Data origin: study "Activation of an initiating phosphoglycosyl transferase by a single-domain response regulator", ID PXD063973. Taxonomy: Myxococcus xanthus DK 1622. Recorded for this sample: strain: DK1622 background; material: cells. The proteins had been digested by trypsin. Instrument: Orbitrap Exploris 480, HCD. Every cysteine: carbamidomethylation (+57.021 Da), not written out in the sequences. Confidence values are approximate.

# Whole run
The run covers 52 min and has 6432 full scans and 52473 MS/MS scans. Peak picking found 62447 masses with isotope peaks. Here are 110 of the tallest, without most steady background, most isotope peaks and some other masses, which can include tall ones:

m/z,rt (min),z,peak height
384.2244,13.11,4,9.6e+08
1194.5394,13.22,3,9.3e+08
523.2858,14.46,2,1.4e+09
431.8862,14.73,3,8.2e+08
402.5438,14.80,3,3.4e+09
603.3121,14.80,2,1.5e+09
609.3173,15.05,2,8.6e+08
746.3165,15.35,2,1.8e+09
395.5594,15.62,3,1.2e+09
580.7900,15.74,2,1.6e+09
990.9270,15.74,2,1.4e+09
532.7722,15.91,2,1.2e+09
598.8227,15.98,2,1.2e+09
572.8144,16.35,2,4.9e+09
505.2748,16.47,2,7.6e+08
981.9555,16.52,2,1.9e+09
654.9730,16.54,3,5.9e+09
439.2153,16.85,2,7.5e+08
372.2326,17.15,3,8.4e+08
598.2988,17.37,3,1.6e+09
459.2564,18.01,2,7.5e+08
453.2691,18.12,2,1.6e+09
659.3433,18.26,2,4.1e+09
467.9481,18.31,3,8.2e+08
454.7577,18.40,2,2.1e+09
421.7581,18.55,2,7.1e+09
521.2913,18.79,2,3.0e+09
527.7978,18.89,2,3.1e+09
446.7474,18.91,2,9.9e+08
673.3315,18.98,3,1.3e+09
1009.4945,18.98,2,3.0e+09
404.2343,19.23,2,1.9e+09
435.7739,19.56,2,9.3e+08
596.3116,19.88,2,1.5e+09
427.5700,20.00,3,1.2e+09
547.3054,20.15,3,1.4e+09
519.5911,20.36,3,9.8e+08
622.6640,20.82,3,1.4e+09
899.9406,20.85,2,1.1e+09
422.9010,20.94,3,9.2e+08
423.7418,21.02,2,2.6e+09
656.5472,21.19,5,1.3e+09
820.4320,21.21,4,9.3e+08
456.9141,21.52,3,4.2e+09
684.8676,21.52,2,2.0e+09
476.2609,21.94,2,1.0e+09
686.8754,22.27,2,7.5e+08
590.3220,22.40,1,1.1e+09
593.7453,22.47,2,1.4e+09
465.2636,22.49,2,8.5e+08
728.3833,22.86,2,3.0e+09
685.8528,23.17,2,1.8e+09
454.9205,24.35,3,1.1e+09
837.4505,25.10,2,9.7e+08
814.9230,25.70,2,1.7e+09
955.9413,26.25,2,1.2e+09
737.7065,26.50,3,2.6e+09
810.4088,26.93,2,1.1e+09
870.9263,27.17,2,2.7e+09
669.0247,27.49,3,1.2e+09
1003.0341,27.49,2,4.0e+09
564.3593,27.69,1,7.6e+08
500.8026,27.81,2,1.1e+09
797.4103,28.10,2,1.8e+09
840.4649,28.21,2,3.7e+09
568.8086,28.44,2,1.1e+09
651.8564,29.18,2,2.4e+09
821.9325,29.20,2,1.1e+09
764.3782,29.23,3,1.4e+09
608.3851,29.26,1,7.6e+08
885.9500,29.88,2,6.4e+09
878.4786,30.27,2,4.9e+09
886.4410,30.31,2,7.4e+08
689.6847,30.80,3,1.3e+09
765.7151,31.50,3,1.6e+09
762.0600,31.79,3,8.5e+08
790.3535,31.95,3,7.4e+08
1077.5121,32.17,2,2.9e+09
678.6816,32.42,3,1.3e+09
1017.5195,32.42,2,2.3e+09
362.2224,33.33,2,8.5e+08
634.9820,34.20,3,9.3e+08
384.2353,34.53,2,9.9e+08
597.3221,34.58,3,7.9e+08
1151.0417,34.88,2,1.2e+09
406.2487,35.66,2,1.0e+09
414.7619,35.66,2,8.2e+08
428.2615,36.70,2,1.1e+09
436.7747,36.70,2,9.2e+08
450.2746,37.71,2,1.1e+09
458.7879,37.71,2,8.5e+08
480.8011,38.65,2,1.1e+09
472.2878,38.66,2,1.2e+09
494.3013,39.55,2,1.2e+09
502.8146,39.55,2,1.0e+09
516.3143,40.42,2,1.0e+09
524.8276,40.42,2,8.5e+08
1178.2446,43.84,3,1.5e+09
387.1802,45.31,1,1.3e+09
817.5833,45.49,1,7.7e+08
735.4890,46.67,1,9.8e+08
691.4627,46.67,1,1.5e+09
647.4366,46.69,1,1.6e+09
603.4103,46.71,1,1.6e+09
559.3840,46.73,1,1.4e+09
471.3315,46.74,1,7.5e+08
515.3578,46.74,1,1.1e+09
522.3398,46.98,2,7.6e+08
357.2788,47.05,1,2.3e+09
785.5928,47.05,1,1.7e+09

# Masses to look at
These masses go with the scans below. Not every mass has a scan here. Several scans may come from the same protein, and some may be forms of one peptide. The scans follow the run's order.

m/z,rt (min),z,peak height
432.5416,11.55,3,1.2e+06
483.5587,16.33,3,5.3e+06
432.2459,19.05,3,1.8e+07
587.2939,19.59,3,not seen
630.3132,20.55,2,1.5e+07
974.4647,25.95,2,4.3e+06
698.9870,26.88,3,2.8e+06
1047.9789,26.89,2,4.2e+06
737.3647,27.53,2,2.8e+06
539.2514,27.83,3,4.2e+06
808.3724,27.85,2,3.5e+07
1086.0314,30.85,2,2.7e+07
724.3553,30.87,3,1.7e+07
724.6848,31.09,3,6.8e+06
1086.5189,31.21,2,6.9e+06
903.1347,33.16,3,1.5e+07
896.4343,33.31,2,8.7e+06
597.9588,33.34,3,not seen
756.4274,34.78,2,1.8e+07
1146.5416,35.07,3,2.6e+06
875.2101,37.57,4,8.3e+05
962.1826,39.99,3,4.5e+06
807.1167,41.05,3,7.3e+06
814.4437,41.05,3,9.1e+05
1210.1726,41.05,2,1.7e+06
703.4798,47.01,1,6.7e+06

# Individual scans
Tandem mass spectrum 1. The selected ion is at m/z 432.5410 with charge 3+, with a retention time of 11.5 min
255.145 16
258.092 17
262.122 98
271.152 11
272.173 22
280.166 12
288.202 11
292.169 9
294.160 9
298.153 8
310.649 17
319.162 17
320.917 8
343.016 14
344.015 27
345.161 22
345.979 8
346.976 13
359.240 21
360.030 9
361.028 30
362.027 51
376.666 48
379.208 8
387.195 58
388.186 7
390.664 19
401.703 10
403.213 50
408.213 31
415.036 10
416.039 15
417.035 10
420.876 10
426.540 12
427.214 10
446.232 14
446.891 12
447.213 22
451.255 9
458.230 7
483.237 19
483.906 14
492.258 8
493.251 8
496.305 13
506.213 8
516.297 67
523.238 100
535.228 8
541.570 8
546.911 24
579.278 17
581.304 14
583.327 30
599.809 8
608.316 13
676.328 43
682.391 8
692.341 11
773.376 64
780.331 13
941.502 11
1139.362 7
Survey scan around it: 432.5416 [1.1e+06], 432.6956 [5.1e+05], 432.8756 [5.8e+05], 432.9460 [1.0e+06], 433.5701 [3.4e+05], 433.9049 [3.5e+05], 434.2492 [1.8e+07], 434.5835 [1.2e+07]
Matched peaks: y2-NH3 at 255.15, int(PC) at 258.09, b5++ at 262.12, b3 at 271.15, y2 at 272.17, b6++ at 310.65, y6++ at 387.20, b7++ at 390.66, y3 at 403.21, b4 at 408.21, prec-H2O+++ at 426.54, b5-NH3 at 506.21, y4 at 516.30, b5 at 523.24, y5 at 676.33, y6 at 773.38
Assignment: GGRHDPCIMPR
How sure: 0.99
Runners-up: -
Source protein: Chorismate synthase (aroC, Q1D6K7)

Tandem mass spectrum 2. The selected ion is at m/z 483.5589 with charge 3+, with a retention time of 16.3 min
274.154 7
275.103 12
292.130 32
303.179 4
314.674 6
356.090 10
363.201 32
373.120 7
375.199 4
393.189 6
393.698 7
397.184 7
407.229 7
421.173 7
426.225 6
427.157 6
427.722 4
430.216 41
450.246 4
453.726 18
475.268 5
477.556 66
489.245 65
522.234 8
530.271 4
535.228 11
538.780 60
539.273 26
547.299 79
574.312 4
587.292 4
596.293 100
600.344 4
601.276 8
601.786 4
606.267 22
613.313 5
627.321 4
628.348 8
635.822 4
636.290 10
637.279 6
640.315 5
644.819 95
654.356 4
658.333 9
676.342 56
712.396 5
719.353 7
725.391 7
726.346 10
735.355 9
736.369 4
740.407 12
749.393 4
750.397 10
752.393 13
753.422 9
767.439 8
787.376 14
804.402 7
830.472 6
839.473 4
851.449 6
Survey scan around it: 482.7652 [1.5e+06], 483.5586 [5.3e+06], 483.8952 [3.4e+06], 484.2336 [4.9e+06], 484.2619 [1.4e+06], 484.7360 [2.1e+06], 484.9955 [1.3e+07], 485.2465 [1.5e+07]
Matched peaks: b3 at 373.12, y3 at 393.19, y6++ at 397.18, y11+++ at 430.22, y7++ at 453.73, prec-H2O+++ at 477.56, y8++ at 489.25, y4 at 522.23, y9-NH3++ at 530.27, y9++ at 538.78, y10-H2O++ at 587.29, y10++ at 596.29, y11++ at 644.82
Assignment: CPDVAIRDEMSR
How sure: 0.99
Runners-up: -
Source protein: Chorismate synthase (aroC, Q1D6K7)

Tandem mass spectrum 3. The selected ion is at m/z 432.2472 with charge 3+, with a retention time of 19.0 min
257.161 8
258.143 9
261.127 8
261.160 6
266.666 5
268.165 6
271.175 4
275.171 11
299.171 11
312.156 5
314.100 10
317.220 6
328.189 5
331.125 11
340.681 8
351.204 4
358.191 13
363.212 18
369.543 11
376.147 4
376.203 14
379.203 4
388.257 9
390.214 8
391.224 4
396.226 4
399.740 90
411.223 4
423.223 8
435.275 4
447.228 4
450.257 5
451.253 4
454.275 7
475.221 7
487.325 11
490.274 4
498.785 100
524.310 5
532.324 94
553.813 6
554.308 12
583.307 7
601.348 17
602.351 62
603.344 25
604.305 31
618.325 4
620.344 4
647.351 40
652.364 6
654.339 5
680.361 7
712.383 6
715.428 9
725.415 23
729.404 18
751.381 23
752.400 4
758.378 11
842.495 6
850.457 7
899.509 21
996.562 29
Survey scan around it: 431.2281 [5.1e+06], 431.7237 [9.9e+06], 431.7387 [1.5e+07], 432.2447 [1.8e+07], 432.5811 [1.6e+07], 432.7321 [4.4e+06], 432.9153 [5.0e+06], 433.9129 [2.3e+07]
Matched peaks: int(PGI) at 268.17, a3 at 271.18, b3 at 299.17, y3 at 317.22, b4-NH3 at 379.20, b4 at 396.23, y8++ at 450.26, y4 at 454.28, y9-NH3++ at 490.27, y9++ at 498.79, y10-NH3++ at 554.31, y5 at 601.35, y6-NH3 at 712.38, y6 at 729.40, y7 at 842.50, y8 at 899.51, y9 at 996.56
Assignment: IGQPGIQFHAVK
How sure: 0.99
Runners-up: -
Source protein: Chorismate synthase (aroC, Q1D6K7)
Probable second peptide in the scan: M(+15.99)IDVLQK, 2+, precursor 431.74. Ions: b2 at 261.13, y2 at 275.17, y3 at 388.26, b4 at 475.22, y4 at 487.33, y5 at 602.35

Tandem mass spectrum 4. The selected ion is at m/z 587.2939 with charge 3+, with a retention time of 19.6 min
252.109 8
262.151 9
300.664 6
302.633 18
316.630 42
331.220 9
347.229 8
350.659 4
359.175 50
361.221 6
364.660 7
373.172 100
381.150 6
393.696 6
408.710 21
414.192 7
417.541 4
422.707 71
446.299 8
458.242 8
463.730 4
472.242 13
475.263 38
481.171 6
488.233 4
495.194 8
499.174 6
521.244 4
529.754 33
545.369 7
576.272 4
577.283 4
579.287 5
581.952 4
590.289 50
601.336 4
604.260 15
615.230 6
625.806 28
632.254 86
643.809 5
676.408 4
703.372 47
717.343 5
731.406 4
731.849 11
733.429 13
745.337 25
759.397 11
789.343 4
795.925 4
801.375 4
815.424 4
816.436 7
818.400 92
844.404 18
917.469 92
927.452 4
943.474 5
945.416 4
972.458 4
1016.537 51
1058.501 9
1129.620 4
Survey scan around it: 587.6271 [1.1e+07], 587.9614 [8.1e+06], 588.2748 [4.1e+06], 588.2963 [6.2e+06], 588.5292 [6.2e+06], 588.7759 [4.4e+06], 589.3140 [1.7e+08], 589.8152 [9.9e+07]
Matched peaks: no ion series assigned
Assignment: unidentified

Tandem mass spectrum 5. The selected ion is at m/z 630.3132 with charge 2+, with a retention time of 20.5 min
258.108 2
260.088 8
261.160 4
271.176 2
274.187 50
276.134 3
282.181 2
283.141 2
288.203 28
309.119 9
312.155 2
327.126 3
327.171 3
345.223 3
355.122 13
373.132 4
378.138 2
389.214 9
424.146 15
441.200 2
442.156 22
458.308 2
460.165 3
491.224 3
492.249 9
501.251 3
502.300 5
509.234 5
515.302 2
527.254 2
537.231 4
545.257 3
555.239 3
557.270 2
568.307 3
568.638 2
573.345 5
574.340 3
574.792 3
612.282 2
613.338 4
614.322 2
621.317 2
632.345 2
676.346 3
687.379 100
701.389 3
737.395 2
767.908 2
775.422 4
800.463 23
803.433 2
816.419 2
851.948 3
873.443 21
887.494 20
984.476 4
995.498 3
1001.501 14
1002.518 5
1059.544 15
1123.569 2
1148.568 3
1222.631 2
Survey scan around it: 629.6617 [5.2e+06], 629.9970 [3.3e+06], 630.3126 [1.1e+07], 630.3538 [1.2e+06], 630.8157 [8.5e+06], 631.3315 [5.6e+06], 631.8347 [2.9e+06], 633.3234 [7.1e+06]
Matched peaks: b3 at 258.11, int(GDS) at 260.09, y2 at 274.19, b4-H2O at 355.12, b4 at 373.13, y3 at 389.21, b5-H2O at 442.16, b5 at 460.17, y4 at 502.30, b6-H2O at 555.24, y6-NH3 at 613.34, prec-H2O++ at 621.32, y7 at 687.38, y8 at 800.46, y9 at 887.49, y10 at 1002.52, y11 at 1059.54
Assignment: EAGDSLGGAIDVR
How sure: 0.99
Runners-up: -
Source protein: Chorismate synthase (aroC, Q1D6K7)

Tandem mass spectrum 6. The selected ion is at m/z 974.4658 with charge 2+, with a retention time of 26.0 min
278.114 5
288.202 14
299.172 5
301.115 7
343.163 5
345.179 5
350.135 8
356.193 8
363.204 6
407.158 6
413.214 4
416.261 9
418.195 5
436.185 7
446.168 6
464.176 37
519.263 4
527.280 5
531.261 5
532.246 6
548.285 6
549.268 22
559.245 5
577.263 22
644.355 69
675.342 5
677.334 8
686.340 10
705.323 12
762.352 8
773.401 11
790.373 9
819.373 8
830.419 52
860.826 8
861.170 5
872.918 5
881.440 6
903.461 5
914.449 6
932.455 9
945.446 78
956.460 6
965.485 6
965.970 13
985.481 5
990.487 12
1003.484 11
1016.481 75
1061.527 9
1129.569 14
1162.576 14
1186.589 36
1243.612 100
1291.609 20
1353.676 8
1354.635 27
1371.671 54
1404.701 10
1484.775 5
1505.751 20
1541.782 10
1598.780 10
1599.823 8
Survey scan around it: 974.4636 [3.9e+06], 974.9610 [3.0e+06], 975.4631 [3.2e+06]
Matched peaks: int(YGG) at 278.11, y2 at 288.20, int(GIQ) at 299.17, b3 at 350.14, int(GGIQ) at 356.19, b4 at 407.16, y3 at 416.26, a5 at 436.19, b5-H2O at 446.17, b5 at 464.18, a6 at 549.27, b6-H2O at 559.25, b6 at 577.26, y5 at 644.36, y13-H2O++ at 677.33, y13++ at 686.34, b7 at 705.32, b8 at 762.35, y6 at 773.40, b9 at 819.37, y7 at 830.42, y17-NH3++ at 872.92, y17++ at 881.44, b10-H2O at 914.45, b10 at 932.46, y8 at 945.45, prec-NH3++ at 965.97, b11-H2O at 985.48, b11 at 1003.48, y9 at 1016.48, y10 at 1129.57, y11 at 1186.59, y12 at 1243.61, y13-H2O at 1353.68, y13-NH3 at 1354.64, y13 at 1371.67, y14 at 1484.78, y15 at 1541.78, y16 at 1598.78
Assignment: DAYGGIQGGLAN(+0.98)GEPMQIR
How sure: 0.99
Runners-up: -
Source protein: Chorismate synthase (aroC, Q1D6K7)

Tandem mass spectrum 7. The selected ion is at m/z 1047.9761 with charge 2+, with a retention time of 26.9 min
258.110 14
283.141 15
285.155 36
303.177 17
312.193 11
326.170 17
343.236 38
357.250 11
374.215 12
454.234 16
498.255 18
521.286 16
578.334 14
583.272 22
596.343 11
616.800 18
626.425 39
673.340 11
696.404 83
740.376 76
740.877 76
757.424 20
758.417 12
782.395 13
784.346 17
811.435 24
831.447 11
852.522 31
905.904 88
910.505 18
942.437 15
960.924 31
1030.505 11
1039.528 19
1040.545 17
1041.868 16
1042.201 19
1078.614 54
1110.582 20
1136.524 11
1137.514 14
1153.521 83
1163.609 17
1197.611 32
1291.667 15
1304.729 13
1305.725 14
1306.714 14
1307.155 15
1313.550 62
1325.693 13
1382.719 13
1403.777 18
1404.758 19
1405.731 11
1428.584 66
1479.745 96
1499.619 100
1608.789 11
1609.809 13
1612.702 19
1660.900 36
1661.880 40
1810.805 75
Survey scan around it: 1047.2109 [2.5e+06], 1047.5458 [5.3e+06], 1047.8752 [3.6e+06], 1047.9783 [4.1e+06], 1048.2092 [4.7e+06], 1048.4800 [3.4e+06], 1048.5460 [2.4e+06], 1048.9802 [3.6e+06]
Matched peaks: b3 at 285.16, y3 at 303.18, int(PTI) at 312.19, y4 at 374.22, int(PTIAD) at 498.26, y5 at 521.29, b6-H2O at 578.33, b6 at 596.34, b8 at 782.40, y16++ at 905.90, b9 at 942.44, y17-H2O++ at 960.92, b11 at 1153.52, b12 at 1313.55, y12 at 1428.58, y13 at 1499.62, y14 at 1612.70, y16 at 1810.81
Assignment: GVQPTIADCPNCNFFAGAR
How sure: 0.99
Runners-up: -
Source protein: Type IV major pilin protein PilA (pilA, Q59589)

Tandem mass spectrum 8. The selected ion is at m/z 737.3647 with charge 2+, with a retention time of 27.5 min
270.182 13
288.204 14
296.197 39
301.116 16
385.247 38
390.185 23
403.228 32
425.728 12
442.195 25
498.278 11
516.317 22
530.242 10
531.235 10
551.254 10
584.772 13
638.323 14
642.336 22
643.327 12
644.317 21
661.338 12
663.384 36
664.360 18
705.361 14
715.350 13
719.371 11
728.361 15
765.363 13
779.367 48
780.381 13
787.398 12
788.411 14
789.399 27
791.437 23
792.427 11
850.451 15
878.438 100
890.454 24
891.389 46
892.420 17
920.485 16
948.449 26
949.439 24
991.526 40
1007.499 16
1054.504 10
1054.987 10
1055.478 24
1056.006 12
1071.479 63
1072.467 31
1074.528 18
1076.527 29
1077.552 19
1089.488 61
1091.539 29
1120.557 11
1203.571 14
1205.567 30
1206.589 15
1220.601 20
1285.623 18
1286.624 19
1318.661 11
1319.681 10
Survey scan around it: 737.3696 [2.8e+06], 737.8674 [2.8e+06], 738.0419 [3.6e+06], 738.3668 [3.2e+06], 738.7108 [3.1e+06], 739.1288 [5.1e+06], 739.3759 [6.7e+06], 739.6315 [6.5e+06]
Matched peaks: y3-H2O at 270.18, int(PVV) at 296.20, y4 at 385.25, b4 at 390.19, b6-H2O at 530.24, b7-H2O at 643.33, b7-NH3 at 644.32, b7 at 661.34, prec-H2O++ at 728.36, b9 at 891.39, b11-H2O at 1071.48, b11-NH3 at 1072.47, b11 at 1089.49, b13 at 1285.62, b13 iso1 at 1286.62
Assignment: FGANSAIDDPTPVVA
How sure: 0.85
Runners-up: -
Source protein: Type IV major pilin protein PilA (pilA, Q59589)

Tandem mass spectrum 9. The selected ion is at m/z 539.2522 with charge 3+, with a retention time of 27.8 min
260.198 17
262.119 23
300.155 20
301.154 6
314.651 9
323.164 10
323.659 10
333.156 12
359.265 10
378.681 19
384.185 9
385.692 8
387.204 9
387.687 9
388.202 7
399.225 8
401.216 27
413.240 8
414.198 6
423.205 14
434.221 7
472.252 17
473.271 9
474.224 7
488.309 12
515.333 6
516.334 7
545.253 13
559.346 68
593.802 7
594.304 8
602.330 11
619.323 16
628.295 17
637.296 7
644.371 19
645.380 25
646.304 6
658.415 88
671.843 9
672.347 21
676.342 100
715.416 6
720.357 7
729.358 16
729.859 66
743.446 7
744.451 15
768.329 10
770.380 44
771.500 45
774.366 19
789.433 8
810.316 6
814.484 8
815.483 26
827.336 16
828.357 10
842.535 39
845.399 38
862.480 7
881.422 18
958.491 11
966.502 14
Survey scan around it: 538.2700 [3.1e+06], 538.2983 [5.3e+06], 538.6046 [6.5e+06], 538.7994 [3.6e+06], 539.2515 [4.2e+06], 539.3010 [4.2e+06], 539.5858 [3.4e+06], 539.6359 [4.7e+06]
Matched peaks: y5-H2O++ at 301.15, y3-NH3 at 384.19, y3 at 401.22, y4 at 472.25, y5 at 619.32, y6 at 676.34, y7 at 789.43, b7 at 827.34
Assignment: YSDFANEIGFAPER
How sure: 0.90
Runners-up: -
Source protein: Type IV major pilin protein PilA (pilA, Q59589)
Probable second peptide in the scan: SKEEATQALVAEVLK, 3+, precursor 539.30. Ions: y2 at 260.20, y3 at 359.27, b4 at 474.22, y4 at 488.31, y5 at 559.35, b6 at 646.30, y6 at 658.42, y7 at 771.50, b7 at 774.37, y8 at 842.54, b8 at 845.40, b9 at 958.49

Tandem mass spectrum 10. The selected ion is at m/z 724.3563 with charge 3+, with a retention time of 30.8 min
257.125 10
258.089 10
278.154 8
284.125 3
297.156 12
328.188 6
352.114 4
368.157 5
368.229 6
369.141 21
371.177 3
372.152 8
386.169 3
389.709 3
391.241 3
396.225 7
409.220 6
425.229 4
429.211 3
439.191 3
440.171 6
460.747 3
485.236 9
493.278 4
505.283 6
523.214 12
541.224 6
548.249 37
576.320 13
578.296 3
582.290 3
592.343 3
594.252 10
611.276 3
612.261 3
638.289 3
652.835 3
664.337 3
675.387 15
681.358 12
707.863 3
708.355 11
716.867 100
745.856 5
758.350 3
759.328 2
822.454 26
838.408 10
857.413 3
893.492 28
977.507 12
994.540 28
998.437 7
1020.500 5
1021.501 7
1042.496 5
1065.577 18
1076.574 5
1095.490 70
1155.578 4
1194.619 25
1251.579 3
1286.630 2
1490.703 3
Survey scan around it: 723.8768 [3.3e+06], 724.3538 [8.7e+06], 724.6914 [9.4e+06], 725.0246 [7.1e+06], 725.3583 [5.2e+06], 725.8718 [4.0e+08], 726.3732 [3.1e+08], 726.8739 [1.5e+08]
Matched peaks: b3 at 257.13, int(PAAG) at 297.16, int(PCI) at 371.18, b4 at 372.15, int(PAAGV) at 396.23, y3 at 409.22, b5 at 485.24, int(PVPAAG) at 493.28, y9++ at 548.25, b6 at 582.29, y5 at 638.29, b7-NH3 at 664.34, b7 at 681.36, y14++ at 745.86, y7 at 838.41, b11 at 977.51, y8 at 998.44, y20-NH3++ at 1020.50, b12 at 1076.57, y9 at 1095.49, y11 at 1251.58, y14 at 1490.70
Assignment: NAADLPVPAAGVPCISNDSFR
How sure: 0.99
Runners-up: -
Source protein: Type IV major pilin protein PilA (pilA, Q59589)

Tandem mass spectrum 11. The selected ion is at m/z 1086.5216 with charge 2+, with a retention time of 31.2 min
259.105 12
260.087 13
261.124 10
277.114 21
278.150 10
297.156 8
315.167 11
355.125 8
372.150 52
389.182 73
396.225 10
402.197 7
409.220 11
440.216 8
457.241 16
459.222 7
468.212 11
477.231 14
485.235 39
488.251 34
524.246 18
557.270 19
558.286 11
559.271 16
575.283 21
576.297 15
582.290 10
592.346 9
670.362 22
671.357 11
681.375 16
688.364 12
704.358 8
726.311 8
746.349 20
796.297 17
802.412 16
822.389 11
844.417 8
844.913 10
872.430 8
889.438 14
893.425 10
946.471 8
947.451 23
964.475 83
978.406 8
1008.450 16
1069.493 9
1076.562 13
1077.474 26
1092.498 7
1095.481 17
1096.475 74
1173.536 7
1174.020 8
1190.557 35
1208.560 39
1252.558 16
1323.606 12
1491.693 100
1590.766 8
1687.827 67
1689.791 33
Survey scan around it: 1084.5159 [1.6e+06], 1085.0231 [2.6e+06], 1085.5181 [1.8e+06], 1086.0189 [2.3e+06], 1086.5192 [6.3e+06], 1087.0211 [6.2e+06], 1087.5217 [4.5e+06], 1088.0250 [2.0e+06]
Relative to scan 10, this peptide measures about 0.98 Da heavier. The peaks in common include scan 10's b4, b5, b6, b12 and y3. Shifted by that mass, divided by the ion's charge: scan 10's y9 to 1096.48, y11 to 1252.56, y14 to 1491.69, y14++ to 746.35.
Matched peaks: int(PAAG) at 297.16, b4-NH3 at 355.13, b4 at 372.15, int(PAAGV) at 396.23, y3 at 409.22, a5 at 457.24, b5-NH3 at 468.21, b5 at 485.24, y4 at 524.25, b6 at 582.29, y6 at 726.31, y14++ at 746.35, y16++ at 844.42, y16++ iso1 at 844.91, b12 at 1076.56, y9 at 1096.48, y11 at 1252.56, y12 at 1323.61, y14 at 1491.69, y15 at 1590.77, y16 at 1687.83
Assignment: NAADLPVPAAGVPCISN(+0.98)DSFR
How sure: 0.98
Runners-up: -
Source protein: Type IV major pilin protein PilA (pilA, Q59589)

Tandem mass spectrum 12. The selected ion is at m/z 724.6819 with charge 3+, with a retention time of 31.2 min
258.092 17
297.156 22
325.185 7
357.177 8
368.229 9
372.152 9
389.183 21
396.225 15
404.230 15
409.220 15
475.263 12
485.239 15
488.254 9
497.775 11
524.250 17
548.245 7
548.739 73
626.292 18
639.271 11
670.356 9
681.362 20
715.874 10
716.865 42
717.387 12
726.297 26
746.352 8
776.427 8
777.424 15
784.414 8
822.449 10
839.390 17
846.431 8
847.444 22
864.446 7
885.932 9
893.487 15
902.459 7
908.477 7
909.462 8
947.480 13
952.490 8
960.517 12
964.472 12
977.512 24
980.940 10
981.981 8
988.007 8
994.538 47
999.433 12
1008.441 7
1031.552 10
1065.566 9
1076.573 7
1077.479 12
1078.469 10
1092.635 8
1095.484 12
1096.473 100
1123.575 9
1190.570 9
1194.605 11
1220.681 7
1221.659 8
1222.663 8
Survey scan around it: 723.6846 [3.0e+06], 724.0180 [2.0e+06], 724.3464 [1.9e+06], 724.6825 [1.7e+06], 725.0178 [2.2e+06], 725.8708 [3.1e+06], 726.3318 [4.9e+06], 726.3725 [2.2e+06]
Same neutral mass as scan 11, in a different charge state and at about the same time. Recurring here: that scan's b4, b5, b12, y3, y4, y6, y9 and y14++.
Matched peaks: int(PAAG) at 297.16, int(AGVP) at 325.19, b4 at 372.15, int(PAAGV) at 396.23, y3 at 409.22, b5 at 485.24, y4 at 524.25, y9++ at 548.74, y5 at 639.27, b7 at 681.36, y6 at 726.30, y14++ at 746.35, y7 at 839.39, b10-H2O at 902.46, b11 at 977.51, y8 at 999.43, b12 at 1076.57, y9-H2O at 1078.47, y9 at 1096.47
Assignment: NAADLPVPAAGVPCISN(+0.98)DSFR
How sure: 0.99
Runners-up: -
Source protein: Type IV major pilin protein PilA (pilA, Q59589)

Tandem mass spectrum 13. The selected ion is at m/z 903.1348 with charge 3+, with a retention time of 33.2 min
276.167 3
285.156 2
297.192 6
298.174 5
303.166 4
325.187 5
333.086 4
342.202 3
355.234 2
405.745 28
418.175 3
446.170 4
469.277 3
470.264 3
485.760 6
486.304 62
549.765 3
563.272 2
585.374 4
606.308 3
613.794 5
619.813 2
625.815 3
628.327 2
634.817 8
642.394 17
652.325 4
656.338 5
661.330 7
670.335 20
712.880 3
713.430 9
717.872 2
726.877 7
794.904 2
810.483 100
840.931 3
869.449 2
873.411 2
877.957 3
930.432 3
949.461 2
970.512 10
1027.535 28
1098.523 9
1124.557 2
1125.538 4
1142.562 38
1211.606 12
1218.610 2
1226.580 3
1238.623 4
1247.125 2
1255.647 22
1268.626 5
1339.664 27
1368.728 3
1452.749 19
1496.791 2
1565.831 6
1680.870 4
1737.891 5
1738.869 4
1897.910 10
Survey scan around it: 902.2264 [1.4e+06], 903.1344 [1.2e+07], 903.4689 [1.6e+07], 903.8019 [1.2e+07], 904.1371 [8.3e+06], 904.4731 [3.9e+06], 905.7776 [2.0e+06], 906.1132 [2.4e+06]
Matched peaks: y2 at 276.17, b3-H2O at 298.17, int(PAGV) at 325.19, int(DGC) at 333.09, int(ILD) at 342.20, int(LGAI) at 355.23, y8++ at 405.75, int(LDGC) at 446.17, y4-NH3 at 469.28, y9++ at 485.76, y4 at 486.30, b11++ at 549.77, y11-NH3++ at 563.27, y5 at 585.37, b12++ at 606.31, y12-NH3++ at 619.81, b13-H2O++ at 625.82, y12++ at 628.33, b13++ at 634.82, y6 at 642.39, b14-H2O++ at 661.33, b14++ at 670.34, y7 at 713.43, b15-H2O++ at 717.87, b15++ at 726.88, y8 at 810.48, b17++ at 840.93, b18++ at 869.45, b8 at 873.41, b9 at 930.43, b19++ at 949.46, y9 at 970.51, y10 at 1027.54, b11 at 1098.52, y11-H2O at 1124.56, y11-NH3 at 1125.54, y11 at 1142.56, b12 at 1211.61, y12-NH3 at 1238.62, y25++ at 1247.13, y12 at 1255.65, b13 at 1268.63, b14 at 1339.66, y13 at 1368.73, b15 at 1452.75, y15 at 1496.79, b16 at 1565.83, b17 at 1680.87, b18 at 1737.89, b19 at 1897.91
Assignment: LTTFGESHGPALGAILDGCPAGVPLTR
How sure: 0.99
Runners-up: -
Source protein: Chorismate synthase (aroC, Q1D6K7)

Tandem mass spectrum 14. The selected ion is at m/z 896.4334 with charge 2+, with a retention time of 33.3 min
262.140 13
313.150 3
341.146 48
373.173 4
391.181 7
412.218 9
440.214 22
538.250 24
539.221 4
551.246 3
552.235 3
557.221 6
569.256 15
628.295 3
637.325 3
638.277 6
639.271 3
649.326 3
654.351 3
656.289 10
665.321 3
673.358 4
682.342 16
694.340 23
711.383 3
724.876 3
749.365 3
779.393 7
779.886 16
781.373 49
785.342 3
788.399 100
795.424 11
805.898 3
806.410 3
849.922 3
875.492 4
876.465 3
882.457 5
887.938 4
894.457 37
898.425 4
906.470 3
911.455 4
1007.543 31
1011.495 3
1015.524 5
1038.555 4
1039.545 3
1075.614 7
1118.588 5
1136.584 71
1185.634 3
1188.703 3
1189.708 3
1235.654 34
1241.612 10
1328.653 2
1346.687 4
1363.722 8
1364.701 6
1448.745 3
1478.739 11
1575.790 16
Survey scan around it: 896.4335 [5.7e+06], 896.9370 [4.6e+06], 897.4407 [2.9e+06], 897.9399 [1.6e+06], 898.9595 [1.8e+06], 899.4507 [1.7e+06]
Matched peaks: y2 at 262.14, int(PDQ) at 341.15, y3-H2O at 373.17, y3 at 391.18, int(PDQV) at 440.21, y4 at 538.25, b5 at 557.22, int(PDQVE) at 569.26, a6 at 628.30, y5 at 637.33, b6-H2O at 638.28, b6 at 656.29, y12-H2O++ at 673.36, int(PDQVEL) at 682.34, y6 at 694.34, y14-H2O++ at 779.39, y14-NH3++ at 779.89, y7 at 781.37, y14++ at 788.40, y8 at 894.46, y9 at 1007.54, b9 at 1011.50, y10 at 1136.58, y11 at 1235.65, y12-NH3 at 1346.69, y12 at 1363.72, y13 at 1478.74, y14 at 1575.79
Assignment: SEPDQVELLSGVFEDK
How sure: 0.50
Runners-up: SEPDQVEILSGVFEDK - 0.50
The sequence fits with Ile and with Leu.
Source protein: Chorismate synthase (aroC, Q1D6K7)

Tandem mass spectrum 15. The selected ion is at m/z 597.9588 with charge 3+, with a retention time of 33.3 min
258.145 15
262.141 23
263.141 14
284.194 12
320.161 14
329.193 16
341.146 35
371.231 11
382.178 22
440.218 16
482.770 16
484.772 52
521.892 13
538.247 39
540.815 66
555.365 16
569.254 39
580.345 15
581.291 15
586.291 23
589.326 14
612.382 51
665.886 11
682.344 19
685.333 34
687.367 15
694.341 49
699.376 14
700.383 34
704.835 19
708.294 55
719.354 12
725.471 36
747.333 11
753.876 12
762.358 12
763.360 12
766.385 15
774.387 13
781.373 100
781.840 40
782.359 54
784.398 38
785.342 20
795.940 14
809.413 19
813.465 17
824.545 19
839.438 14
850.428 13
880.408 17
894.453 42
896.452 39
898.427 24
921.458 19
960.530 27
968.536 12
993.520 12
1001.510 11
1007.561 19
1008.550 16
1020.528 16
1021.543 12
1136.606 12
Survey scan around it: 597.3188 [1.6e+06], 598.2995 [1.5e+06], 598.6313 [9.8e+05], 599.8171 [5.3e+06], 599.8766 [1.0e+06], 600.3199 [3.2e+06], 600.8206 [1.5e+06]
Matched peaks: y2 at 262.14, int(PDQ) at 341.15, y7-H2O++ at 382.18, y4 at 538.25, int(PDQVE) at 569.25, int(PDQVEL) at 682.34, y6 at 694.34, y7-H2O at 763.36, y7 at 781.37, b7 at 785.34, b8-H2O at 880.41, y8 at 894.45, b8 at 898.43
Assignment: SEPDQVELLSGVFEDK
How sure: 0.45
Runners-up: SEPDQVEILSGVFEDK - 0.45
The sequence fits with Ile and with Leu.
Source protein: Chorismate synthase (aroC, Q1D6K7)
Probable second peptide in the scan: ASVLVLGPLVAR, 2+, precursor 597.88. Ions: b3 at 258.15, b4 at 371.23, y5 at 555.37, y6 at 612.38, y7 at 725.47

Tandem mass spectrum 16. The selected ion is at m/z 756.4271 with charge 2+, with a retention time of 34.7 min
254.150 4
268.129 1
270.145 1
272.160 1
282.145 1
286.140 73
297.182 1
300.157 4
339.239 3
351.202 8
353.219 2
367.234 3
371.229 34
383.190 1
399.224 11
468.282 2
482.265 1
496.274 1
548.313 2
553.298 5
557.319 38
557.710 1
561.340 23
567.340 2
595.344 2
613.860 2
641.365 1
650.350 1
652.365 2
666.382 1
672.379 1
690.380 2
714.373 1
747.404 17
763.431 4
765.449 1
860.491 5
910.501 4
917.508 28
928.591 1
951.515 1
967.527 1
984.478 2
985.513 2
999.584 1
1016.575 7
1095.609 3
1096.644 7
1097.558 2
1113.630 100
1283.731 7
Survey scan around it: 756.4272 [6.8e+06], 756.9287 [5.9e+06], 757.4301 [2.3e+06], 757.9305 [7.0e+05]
Matched peaks: int(PVG) at 254.15, b3-H2O at 268.13, int(EGL-H2O) at 282.15, b3 at 286.14, int(EGL) at 300.16, y3 at 351.20, int(GLPV) at 367.23, a4 at 371.23, b4 at 399.22, a5 at 468.28, b5 at 496.27, y11-H2O++ at 548.31, int(PVGLGE) at 553.30, y11++ at 557.32, y5 at 561.34, b6 at 595.34, y12++ at 613.86, b7 at 652.37, y6 at 690.38, y7 at 747.40, b8 at 765.45, y8 at 860.49, y9 at 917.51, b10 at 951.52, y10 at 1016.58, y11-H2O at 1095.61, y11 at 1113.63, y13 at 1283.73
Assignment: VEGLPVGLGEPIFGK
How sure: 0.99
Runners-up: -
Source protein: Chorismate synthase (aroC, Q1D6K7)

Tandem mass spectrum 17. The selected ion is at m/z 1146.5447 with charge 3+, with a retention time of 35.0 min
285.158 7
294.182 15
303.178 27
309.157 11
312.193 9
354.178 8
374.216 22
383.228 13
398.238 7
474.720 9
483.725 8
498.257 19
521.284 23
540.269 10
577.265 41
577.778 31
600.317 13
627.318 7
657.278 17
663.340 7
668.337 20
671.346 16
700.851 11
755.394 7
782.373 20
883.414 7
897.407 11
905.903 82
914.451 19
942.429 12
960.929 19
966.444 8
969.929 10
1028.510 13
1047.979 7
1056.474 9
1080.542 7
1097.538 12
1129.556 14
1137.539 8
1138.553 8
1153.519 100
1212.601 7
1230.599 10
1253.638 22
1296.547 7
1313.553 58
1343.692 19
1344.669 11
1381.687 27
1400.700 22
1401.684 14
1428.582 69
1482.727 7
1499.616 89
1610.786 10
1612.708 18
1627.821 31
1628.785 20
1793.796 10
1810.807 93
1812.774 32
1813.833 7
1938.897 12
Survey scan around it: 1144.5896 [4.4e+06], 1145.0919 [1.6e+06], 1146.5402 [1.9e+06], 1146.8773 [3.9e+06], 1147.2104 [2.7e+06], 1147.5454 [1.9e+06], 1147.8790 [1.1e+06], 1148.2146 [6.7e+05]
Against scan 7, the neutral mass is about 1342.67 Da heavier. Shared peaks include scan 7's y3, y4, y5, y12, y13, y14, y16 and y16++. Moved by the same mass: that scan's b3 to 1627.82 (b16 here).
Matched peaks: int(GVQ) at 285.16, int(PTI-H2O) at 294.18, y3 at 303.18, int(PTI) at 312.19, int(PQGA) at 354.18, y4 at 374.22, int(PTIA) at 383.23, int(LGVQ) at 398.24, int(PTIAD) at 498.26, y5 at 521.28, y10++ at 577.27, b6 at 600.32, y11++ at 657.28, b7 at 671.35, y16-NH3++ at 897.41, y16++ at 905.90, b9 at 914.45, y8 at 942.43, y17-H2O++ at 960.93, y17++ at 969.93, b10 at 1028.51, y19++ at 1047.98, y9 at 1056.47, b11 at 1129.56, y10 at 1153.52, b12-H2O at 1212.60, b12 at 1230.60, y11-NH3 at 1296.55, y11 at 1313.55, b13 at 1343.69, b14 at 1400.70, y12 at 1428.58, b15-NH3 at 1482.73, y13 at 1499.62, b16-NH3 at 1610.79, y14 at 1612.71, b16 at 1627.82, y16-NH3 at 1793.80, y16 at 1810.81, y17 at 1938.90
Assignment: FVPQGAAGWNTTLGVQPTIADCPNCNFFAGAR
How sure: 0.99
Runners-up: -
Source protein: Type IV major pilin protein PilA (pilA, Q59589)

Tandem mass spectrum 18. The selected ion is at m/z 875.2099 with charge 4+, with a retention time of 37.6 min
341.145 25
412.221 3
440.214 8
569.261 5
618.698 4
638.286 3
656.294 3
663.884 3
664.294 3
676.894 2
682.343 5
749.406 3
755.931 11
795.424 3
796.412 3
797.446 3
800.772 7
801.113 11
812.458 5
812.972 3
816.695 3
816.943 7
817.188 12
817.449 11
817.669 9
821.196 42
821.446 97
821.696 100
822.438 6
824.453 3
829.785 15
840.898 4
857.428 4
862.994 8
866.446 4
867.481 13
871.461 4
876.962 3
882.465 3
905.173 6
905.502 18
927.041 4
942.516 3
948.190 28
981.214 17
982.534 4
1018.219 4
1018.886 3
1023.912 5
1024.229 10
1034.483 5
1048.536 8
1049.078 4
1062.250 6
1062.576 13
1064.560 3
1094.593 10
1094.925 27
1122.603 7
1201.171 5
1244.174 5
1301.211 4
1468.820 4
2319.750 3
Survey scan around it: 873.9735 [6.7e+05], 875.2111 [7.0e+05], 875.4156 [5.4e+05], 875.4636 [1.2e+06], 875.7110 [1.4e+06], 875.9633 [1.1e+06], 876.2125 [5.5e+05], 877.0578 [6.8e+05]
Matched peaks: int(PDQ) at 341.15, int(PDQV) at 440.21, int(PDQVE) at 569.26, b6-H2O at 638.29, b6 at 656.29, y12++ at 676.89, int(PDQVEL) at 682.34, y14++ at 755.93, y22+++ at 800.77, y22+++ iso1 at 801.11, y30++++ at 821.20, y30++++ iso1 at 821.45, y30++++ iso2 at 821.70, y23+++ at 829.79, y16++ at 862.99, y24+++ at 867.48, y25+++ at 905.17, y25+++ iso1 at 905.50, y17++ at 927.04, y26+++ at 948.19, y27+++ at 981.21, y28+++ at 1023.91, y19++ at 1049.08, y29+++ at 1062.25, y29+++ iso1 at 1062.58, y30+++ at 1094.59, y30+++ iso1 at 1094.93, y20++ at 1122.60, y23++ at 1244.17
Assignment: SEPDQVELLSGVFEDKTLGTPIAAIVRNTNQR
How sure: 0.50
Runners-up: SEPDQVEILSGVFEDKTLGTPIAAIVRNTNQR - 0.50
The sequence fits with Ile and with Leu.
Source protein: Chorismate synthase (aroC, Q1D6K7)

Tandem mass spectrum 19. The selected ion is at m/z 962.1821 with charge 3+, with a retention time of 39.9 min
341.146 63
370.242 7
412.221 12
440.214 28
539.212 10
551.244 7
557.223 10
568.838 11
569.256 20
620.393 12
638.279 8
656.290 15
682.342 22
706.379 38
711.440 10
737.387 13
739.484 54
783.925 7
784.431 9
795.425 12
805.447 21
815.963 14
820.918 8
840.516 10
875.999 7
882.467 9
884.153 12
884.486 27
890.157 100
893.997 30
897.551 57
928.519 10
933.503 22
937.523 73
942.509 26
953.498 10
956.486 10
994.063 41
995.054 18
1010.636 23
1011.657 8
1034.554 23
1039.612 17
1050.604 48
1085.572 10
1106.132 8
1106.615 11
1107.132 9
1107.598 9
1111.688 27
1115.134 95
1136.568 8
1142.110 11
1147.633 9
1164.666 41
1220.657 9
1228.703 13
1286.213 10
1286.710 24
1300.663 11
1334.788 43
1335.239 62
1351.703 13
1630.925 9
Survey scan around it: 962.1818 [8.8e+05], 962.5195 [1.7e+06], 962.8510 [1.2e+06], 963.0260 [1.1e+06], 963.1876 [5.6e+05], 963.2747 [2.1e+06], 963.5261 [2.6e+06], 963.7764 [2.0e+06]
Matched peaks: int(PDQ) at 341.15, y7++ at 370.24, int(PDQV) at 440.21, b5-H2O at 539.21, b5 at 557.22, int(PDQVE) at 569.26, y12++ at 620.39, b6-H2O at 638.28, b6 at 656.29, int(PDQVEL) at 682.34, y7 at 739.48, y15++ at 815.96, y8 at 840.52, y25+++ at 890.16, y17++ at 894.00, y9 at 897.55, y18-H2O++ at 928.52, y18++ at 937.52, y19++ at 994.06, y10 at 1010.64, y20++ at 1050.60, y21-H2O++ at 1106.13, y21-NH3++ at 1106.62, y11 at 1111.69, y21++ at 1115.13, y22++ at 1164.67, y23++ at 1228.70, y24++ at 1286.21, y24++ iso1 at 1286.71, y15 at 1630.93
Assignment: SEPDQVELLSGVFEDKTLGTPIAAIVR
How sure: 0.50
Runners-up: SEPDQVEILSGVFEDKTLGTPIAAIVR - 0.50
The sequence fits with Ile and with Leu.
Source protein: Chorismate synthase (aroC, Q1D6K7)

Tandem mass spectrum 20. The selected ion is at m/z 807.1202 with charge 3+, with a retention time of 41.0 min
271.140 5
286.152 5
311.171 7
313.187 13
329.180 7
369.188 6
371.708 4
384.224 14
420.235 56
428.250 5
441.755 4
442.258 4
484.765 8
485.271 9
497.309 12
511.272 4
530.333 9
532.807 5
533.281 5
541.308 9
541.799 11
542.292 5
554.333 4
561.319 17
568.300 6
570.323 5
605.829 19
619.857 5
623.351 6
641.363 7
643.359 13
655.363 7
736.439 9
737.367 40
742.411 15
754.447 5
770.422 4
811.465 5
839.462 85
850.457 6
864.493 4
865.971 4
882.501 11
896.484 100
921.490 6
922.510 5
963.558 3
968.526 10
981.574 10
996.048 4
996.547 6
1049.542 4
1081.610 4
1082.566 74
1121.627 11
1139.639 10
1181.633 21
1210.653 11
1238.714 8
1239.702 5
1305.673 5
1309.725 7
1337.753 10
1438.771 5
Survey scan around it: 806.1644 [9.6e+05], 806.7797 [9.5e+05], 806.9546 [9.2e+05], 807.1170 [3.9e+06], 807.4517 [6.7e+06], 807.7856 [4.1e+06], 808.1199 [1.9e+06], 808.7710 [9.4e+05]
Matched peaks: int(AQA) at 271.14, y2-H2O at 286.15, b3 at 313.19, int(ALGS) at 329.18, y6++ at 371.71, b4 at 384.22, y7++ at 420.24, b5 at 497.31, y4 at 530.33, b6 at 554.33, int(PDLLE) at 568.30, b7-H2O at 623.35, b7 at 641.36, b8-H2O at 736.44, y6 at 742.41, b8 at 754.45, b9 at 811.47, y7 at 839.46, b10-H2O at 864.49, b10 at 882.50, y8 at 896.48, b11-H2O at 963.56, b11 at 981.57, y9 at 1082.57, b13-H2O at 1121.63, b13 at 1139.64, y10 at 1181.63, b14 at 1238.71, y13 at 1438.77
Assignment: IAQALGSIGAVTGVVWGPPDLLER
How sure: 0.99
Runners-up: -
Source protein: Chorismate synthase (aroC, Q1D6K7)

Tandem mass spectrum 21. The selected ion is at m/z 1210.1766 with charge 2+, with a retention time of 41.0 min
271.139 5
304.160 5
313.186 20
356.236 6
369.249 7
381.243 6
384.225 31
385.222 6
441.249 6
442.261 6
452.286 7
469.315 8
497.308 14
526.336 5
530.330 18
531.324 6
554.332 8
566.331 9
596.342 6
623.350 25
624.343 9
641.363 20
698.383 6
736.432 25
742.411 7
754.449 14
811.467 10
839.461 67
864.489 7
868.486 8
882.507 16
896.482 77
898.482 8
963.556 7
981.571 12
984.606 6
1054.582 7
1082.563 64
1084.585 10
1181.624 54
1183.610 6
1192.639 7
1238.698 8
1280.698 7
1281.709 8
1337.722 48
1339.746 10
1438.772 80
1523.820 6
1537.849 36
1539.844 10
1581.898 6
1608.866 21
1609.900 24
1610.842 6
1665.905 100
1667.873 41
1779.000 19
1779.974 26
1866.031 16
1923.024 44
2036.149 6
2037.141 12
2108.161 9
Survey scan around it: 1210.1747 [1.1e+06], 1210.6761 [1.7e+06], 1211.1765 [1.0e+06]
The same neutral mass as scan 20, in a different charge state and at about the same time. Shared peaks include scan 20's b14, y4, y6, y7, y8, y9, y10 and y13.
Matched peaks: int(AQA) at 271.14, y2 at 304.16, b3 at 313.19, b4 at 384.23, int(VVW) at 385.22, a5 at 469.32, b5 at 497.31, a6 at 526.34, y4 at 530.33, b6 at 554.33, b7-H2O at 623.35, b7-NH3 at 624.34, b7 at 641.36, b8-H2O at 736.43, y6 at 742.41, b8 at 754.45, b9 at 811.47, y7 at 839.46, b10-H2O at 864.49, b10 at 882.51, y8 at 896.48, b11-H2O at 963.56, b11 at 981.57, y9 at 1082.56, y10 at 1181.62, b14 at 1238.70, y11 at 1280.70, y11 iso1 at 1281.71, y12 at 1337.72, y13 at 1438.77, y14 at 1537.85, y15 at 1608.87, y16 at 1665.91, y17 at 1779.00, y18 at 1866.03, y19 at 1923.02
Assignment: IAQALGSIGAVTGVVWGPPDLLER
How sure: 0.99
Runners-up: -
Source protein: Chorismate synthase (aroC, Q1D6K7)

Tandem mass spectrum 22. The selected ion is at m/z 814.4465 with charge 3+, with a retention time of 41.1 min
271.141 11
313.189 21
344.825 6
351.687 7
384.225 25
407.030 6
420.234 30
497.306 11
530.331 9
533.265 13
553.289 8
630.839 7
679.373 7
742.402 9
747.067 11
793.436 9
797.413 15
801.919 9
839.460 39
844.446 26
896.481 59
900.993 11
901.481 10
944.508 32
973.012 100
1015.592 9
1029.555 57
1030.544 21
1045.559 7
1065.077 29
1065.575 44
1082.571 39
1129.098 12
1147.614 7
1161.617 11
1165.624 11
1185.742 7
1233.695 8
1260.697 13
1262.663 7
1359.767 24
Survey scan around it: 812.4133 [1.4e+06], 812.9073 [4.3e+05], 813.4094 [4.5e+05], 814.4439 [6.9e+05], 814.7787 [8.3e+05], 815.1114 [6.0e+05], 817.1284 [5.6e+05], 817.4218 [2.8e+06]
Matched peaks: no ion series assigned
Assignment: unknown

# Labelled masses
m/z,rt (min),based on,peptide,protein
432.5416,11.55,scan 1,GGRHDPCIMPR,aroC
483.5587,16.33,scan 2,CPDVAIRDEMSR,aroC
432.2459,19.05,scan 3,IGQPGIQFHAVK,aroC
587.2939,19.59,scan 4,not assigned,-
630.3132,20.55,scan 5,EAGDSLGGAIDVR,aroC
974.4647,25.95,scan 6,DAYGGIQGGLAN(+0.98)GEPMQIR,aroC
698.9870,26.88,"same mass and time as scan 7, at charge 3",GVQPTIADCPNCNFFAGAR,pilA
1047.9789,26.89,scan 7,GVQPTIADCPNCNFFAGAR,pilA
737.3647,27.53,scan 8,FGANSAIDDPTPVVA,pilA
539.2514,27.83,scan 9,YSDFANEIGFAPER,pilA
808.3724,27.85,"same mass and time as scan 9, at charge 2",YSDFANEIGFAPER,pilA
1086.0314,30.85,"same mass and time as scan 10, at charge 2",NAADLPVPAAGVPCISNDSFR,pilA
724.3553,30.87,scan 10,NAADLPVPAAGVPCISNDSFR,pilA
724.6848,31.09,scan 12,NAADLPVPAAGVPCISN(+0.98)DSFR,pilA
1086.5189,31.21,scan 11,NAADLPVPAAGVPCISN(+0.98)DSFR,pilA
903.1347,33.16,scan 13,LTTFGESHGPALGAILDGCPAGVPLTR,aroC
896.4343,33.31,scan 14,SEPDQVELLSGVFEDK (I or L uncertain),aroC
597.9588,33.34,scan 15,SEPDQVELLSGVFEDK (I or L uncertain),aroC
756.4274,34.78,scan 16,VEGLPVGLGEPIFGK,aroC
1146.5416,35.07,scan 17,FVPQGAAGWNTTLGVQPTIADCPNCNFFAGAR,pilA
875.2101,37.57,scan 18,SEPDQVELLSGVFEDKTLGTPIAAIVRNTNQR (I or L uncertain),aroC
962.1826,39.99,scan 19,SEPDQVELLSGVFEDKTLGTPIAAIVR (I or L uncertain),aroC
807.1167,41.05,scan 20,IAQALGSIGAVTGVVWGPPDLLER,aroC
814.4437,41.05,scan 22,not assigned,-
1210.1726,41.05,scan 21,IAQALGSIGAVTGVVWGPPDLLER,aroC
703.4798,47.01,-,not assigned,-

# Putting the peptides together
- Scans 1, 2, 3, 5, 6, 13, 14, 15, 16, 18, 19, 20 and 21: 11 peptides of Chorismate synthase (aroC, Q1D6K7). These scans cover residues 10-36, 58-89, 183-194, 201-228, 233-287 and 302-312 of its 339 residues.
- Scans 7, 8, 9, 10, 11, 12 and 17: 5 peptides of Type IV major pilin protein PilA (pilA, Q59589). These scans cover residues 69-82, 101-136 and 138-169 of its 220 residues.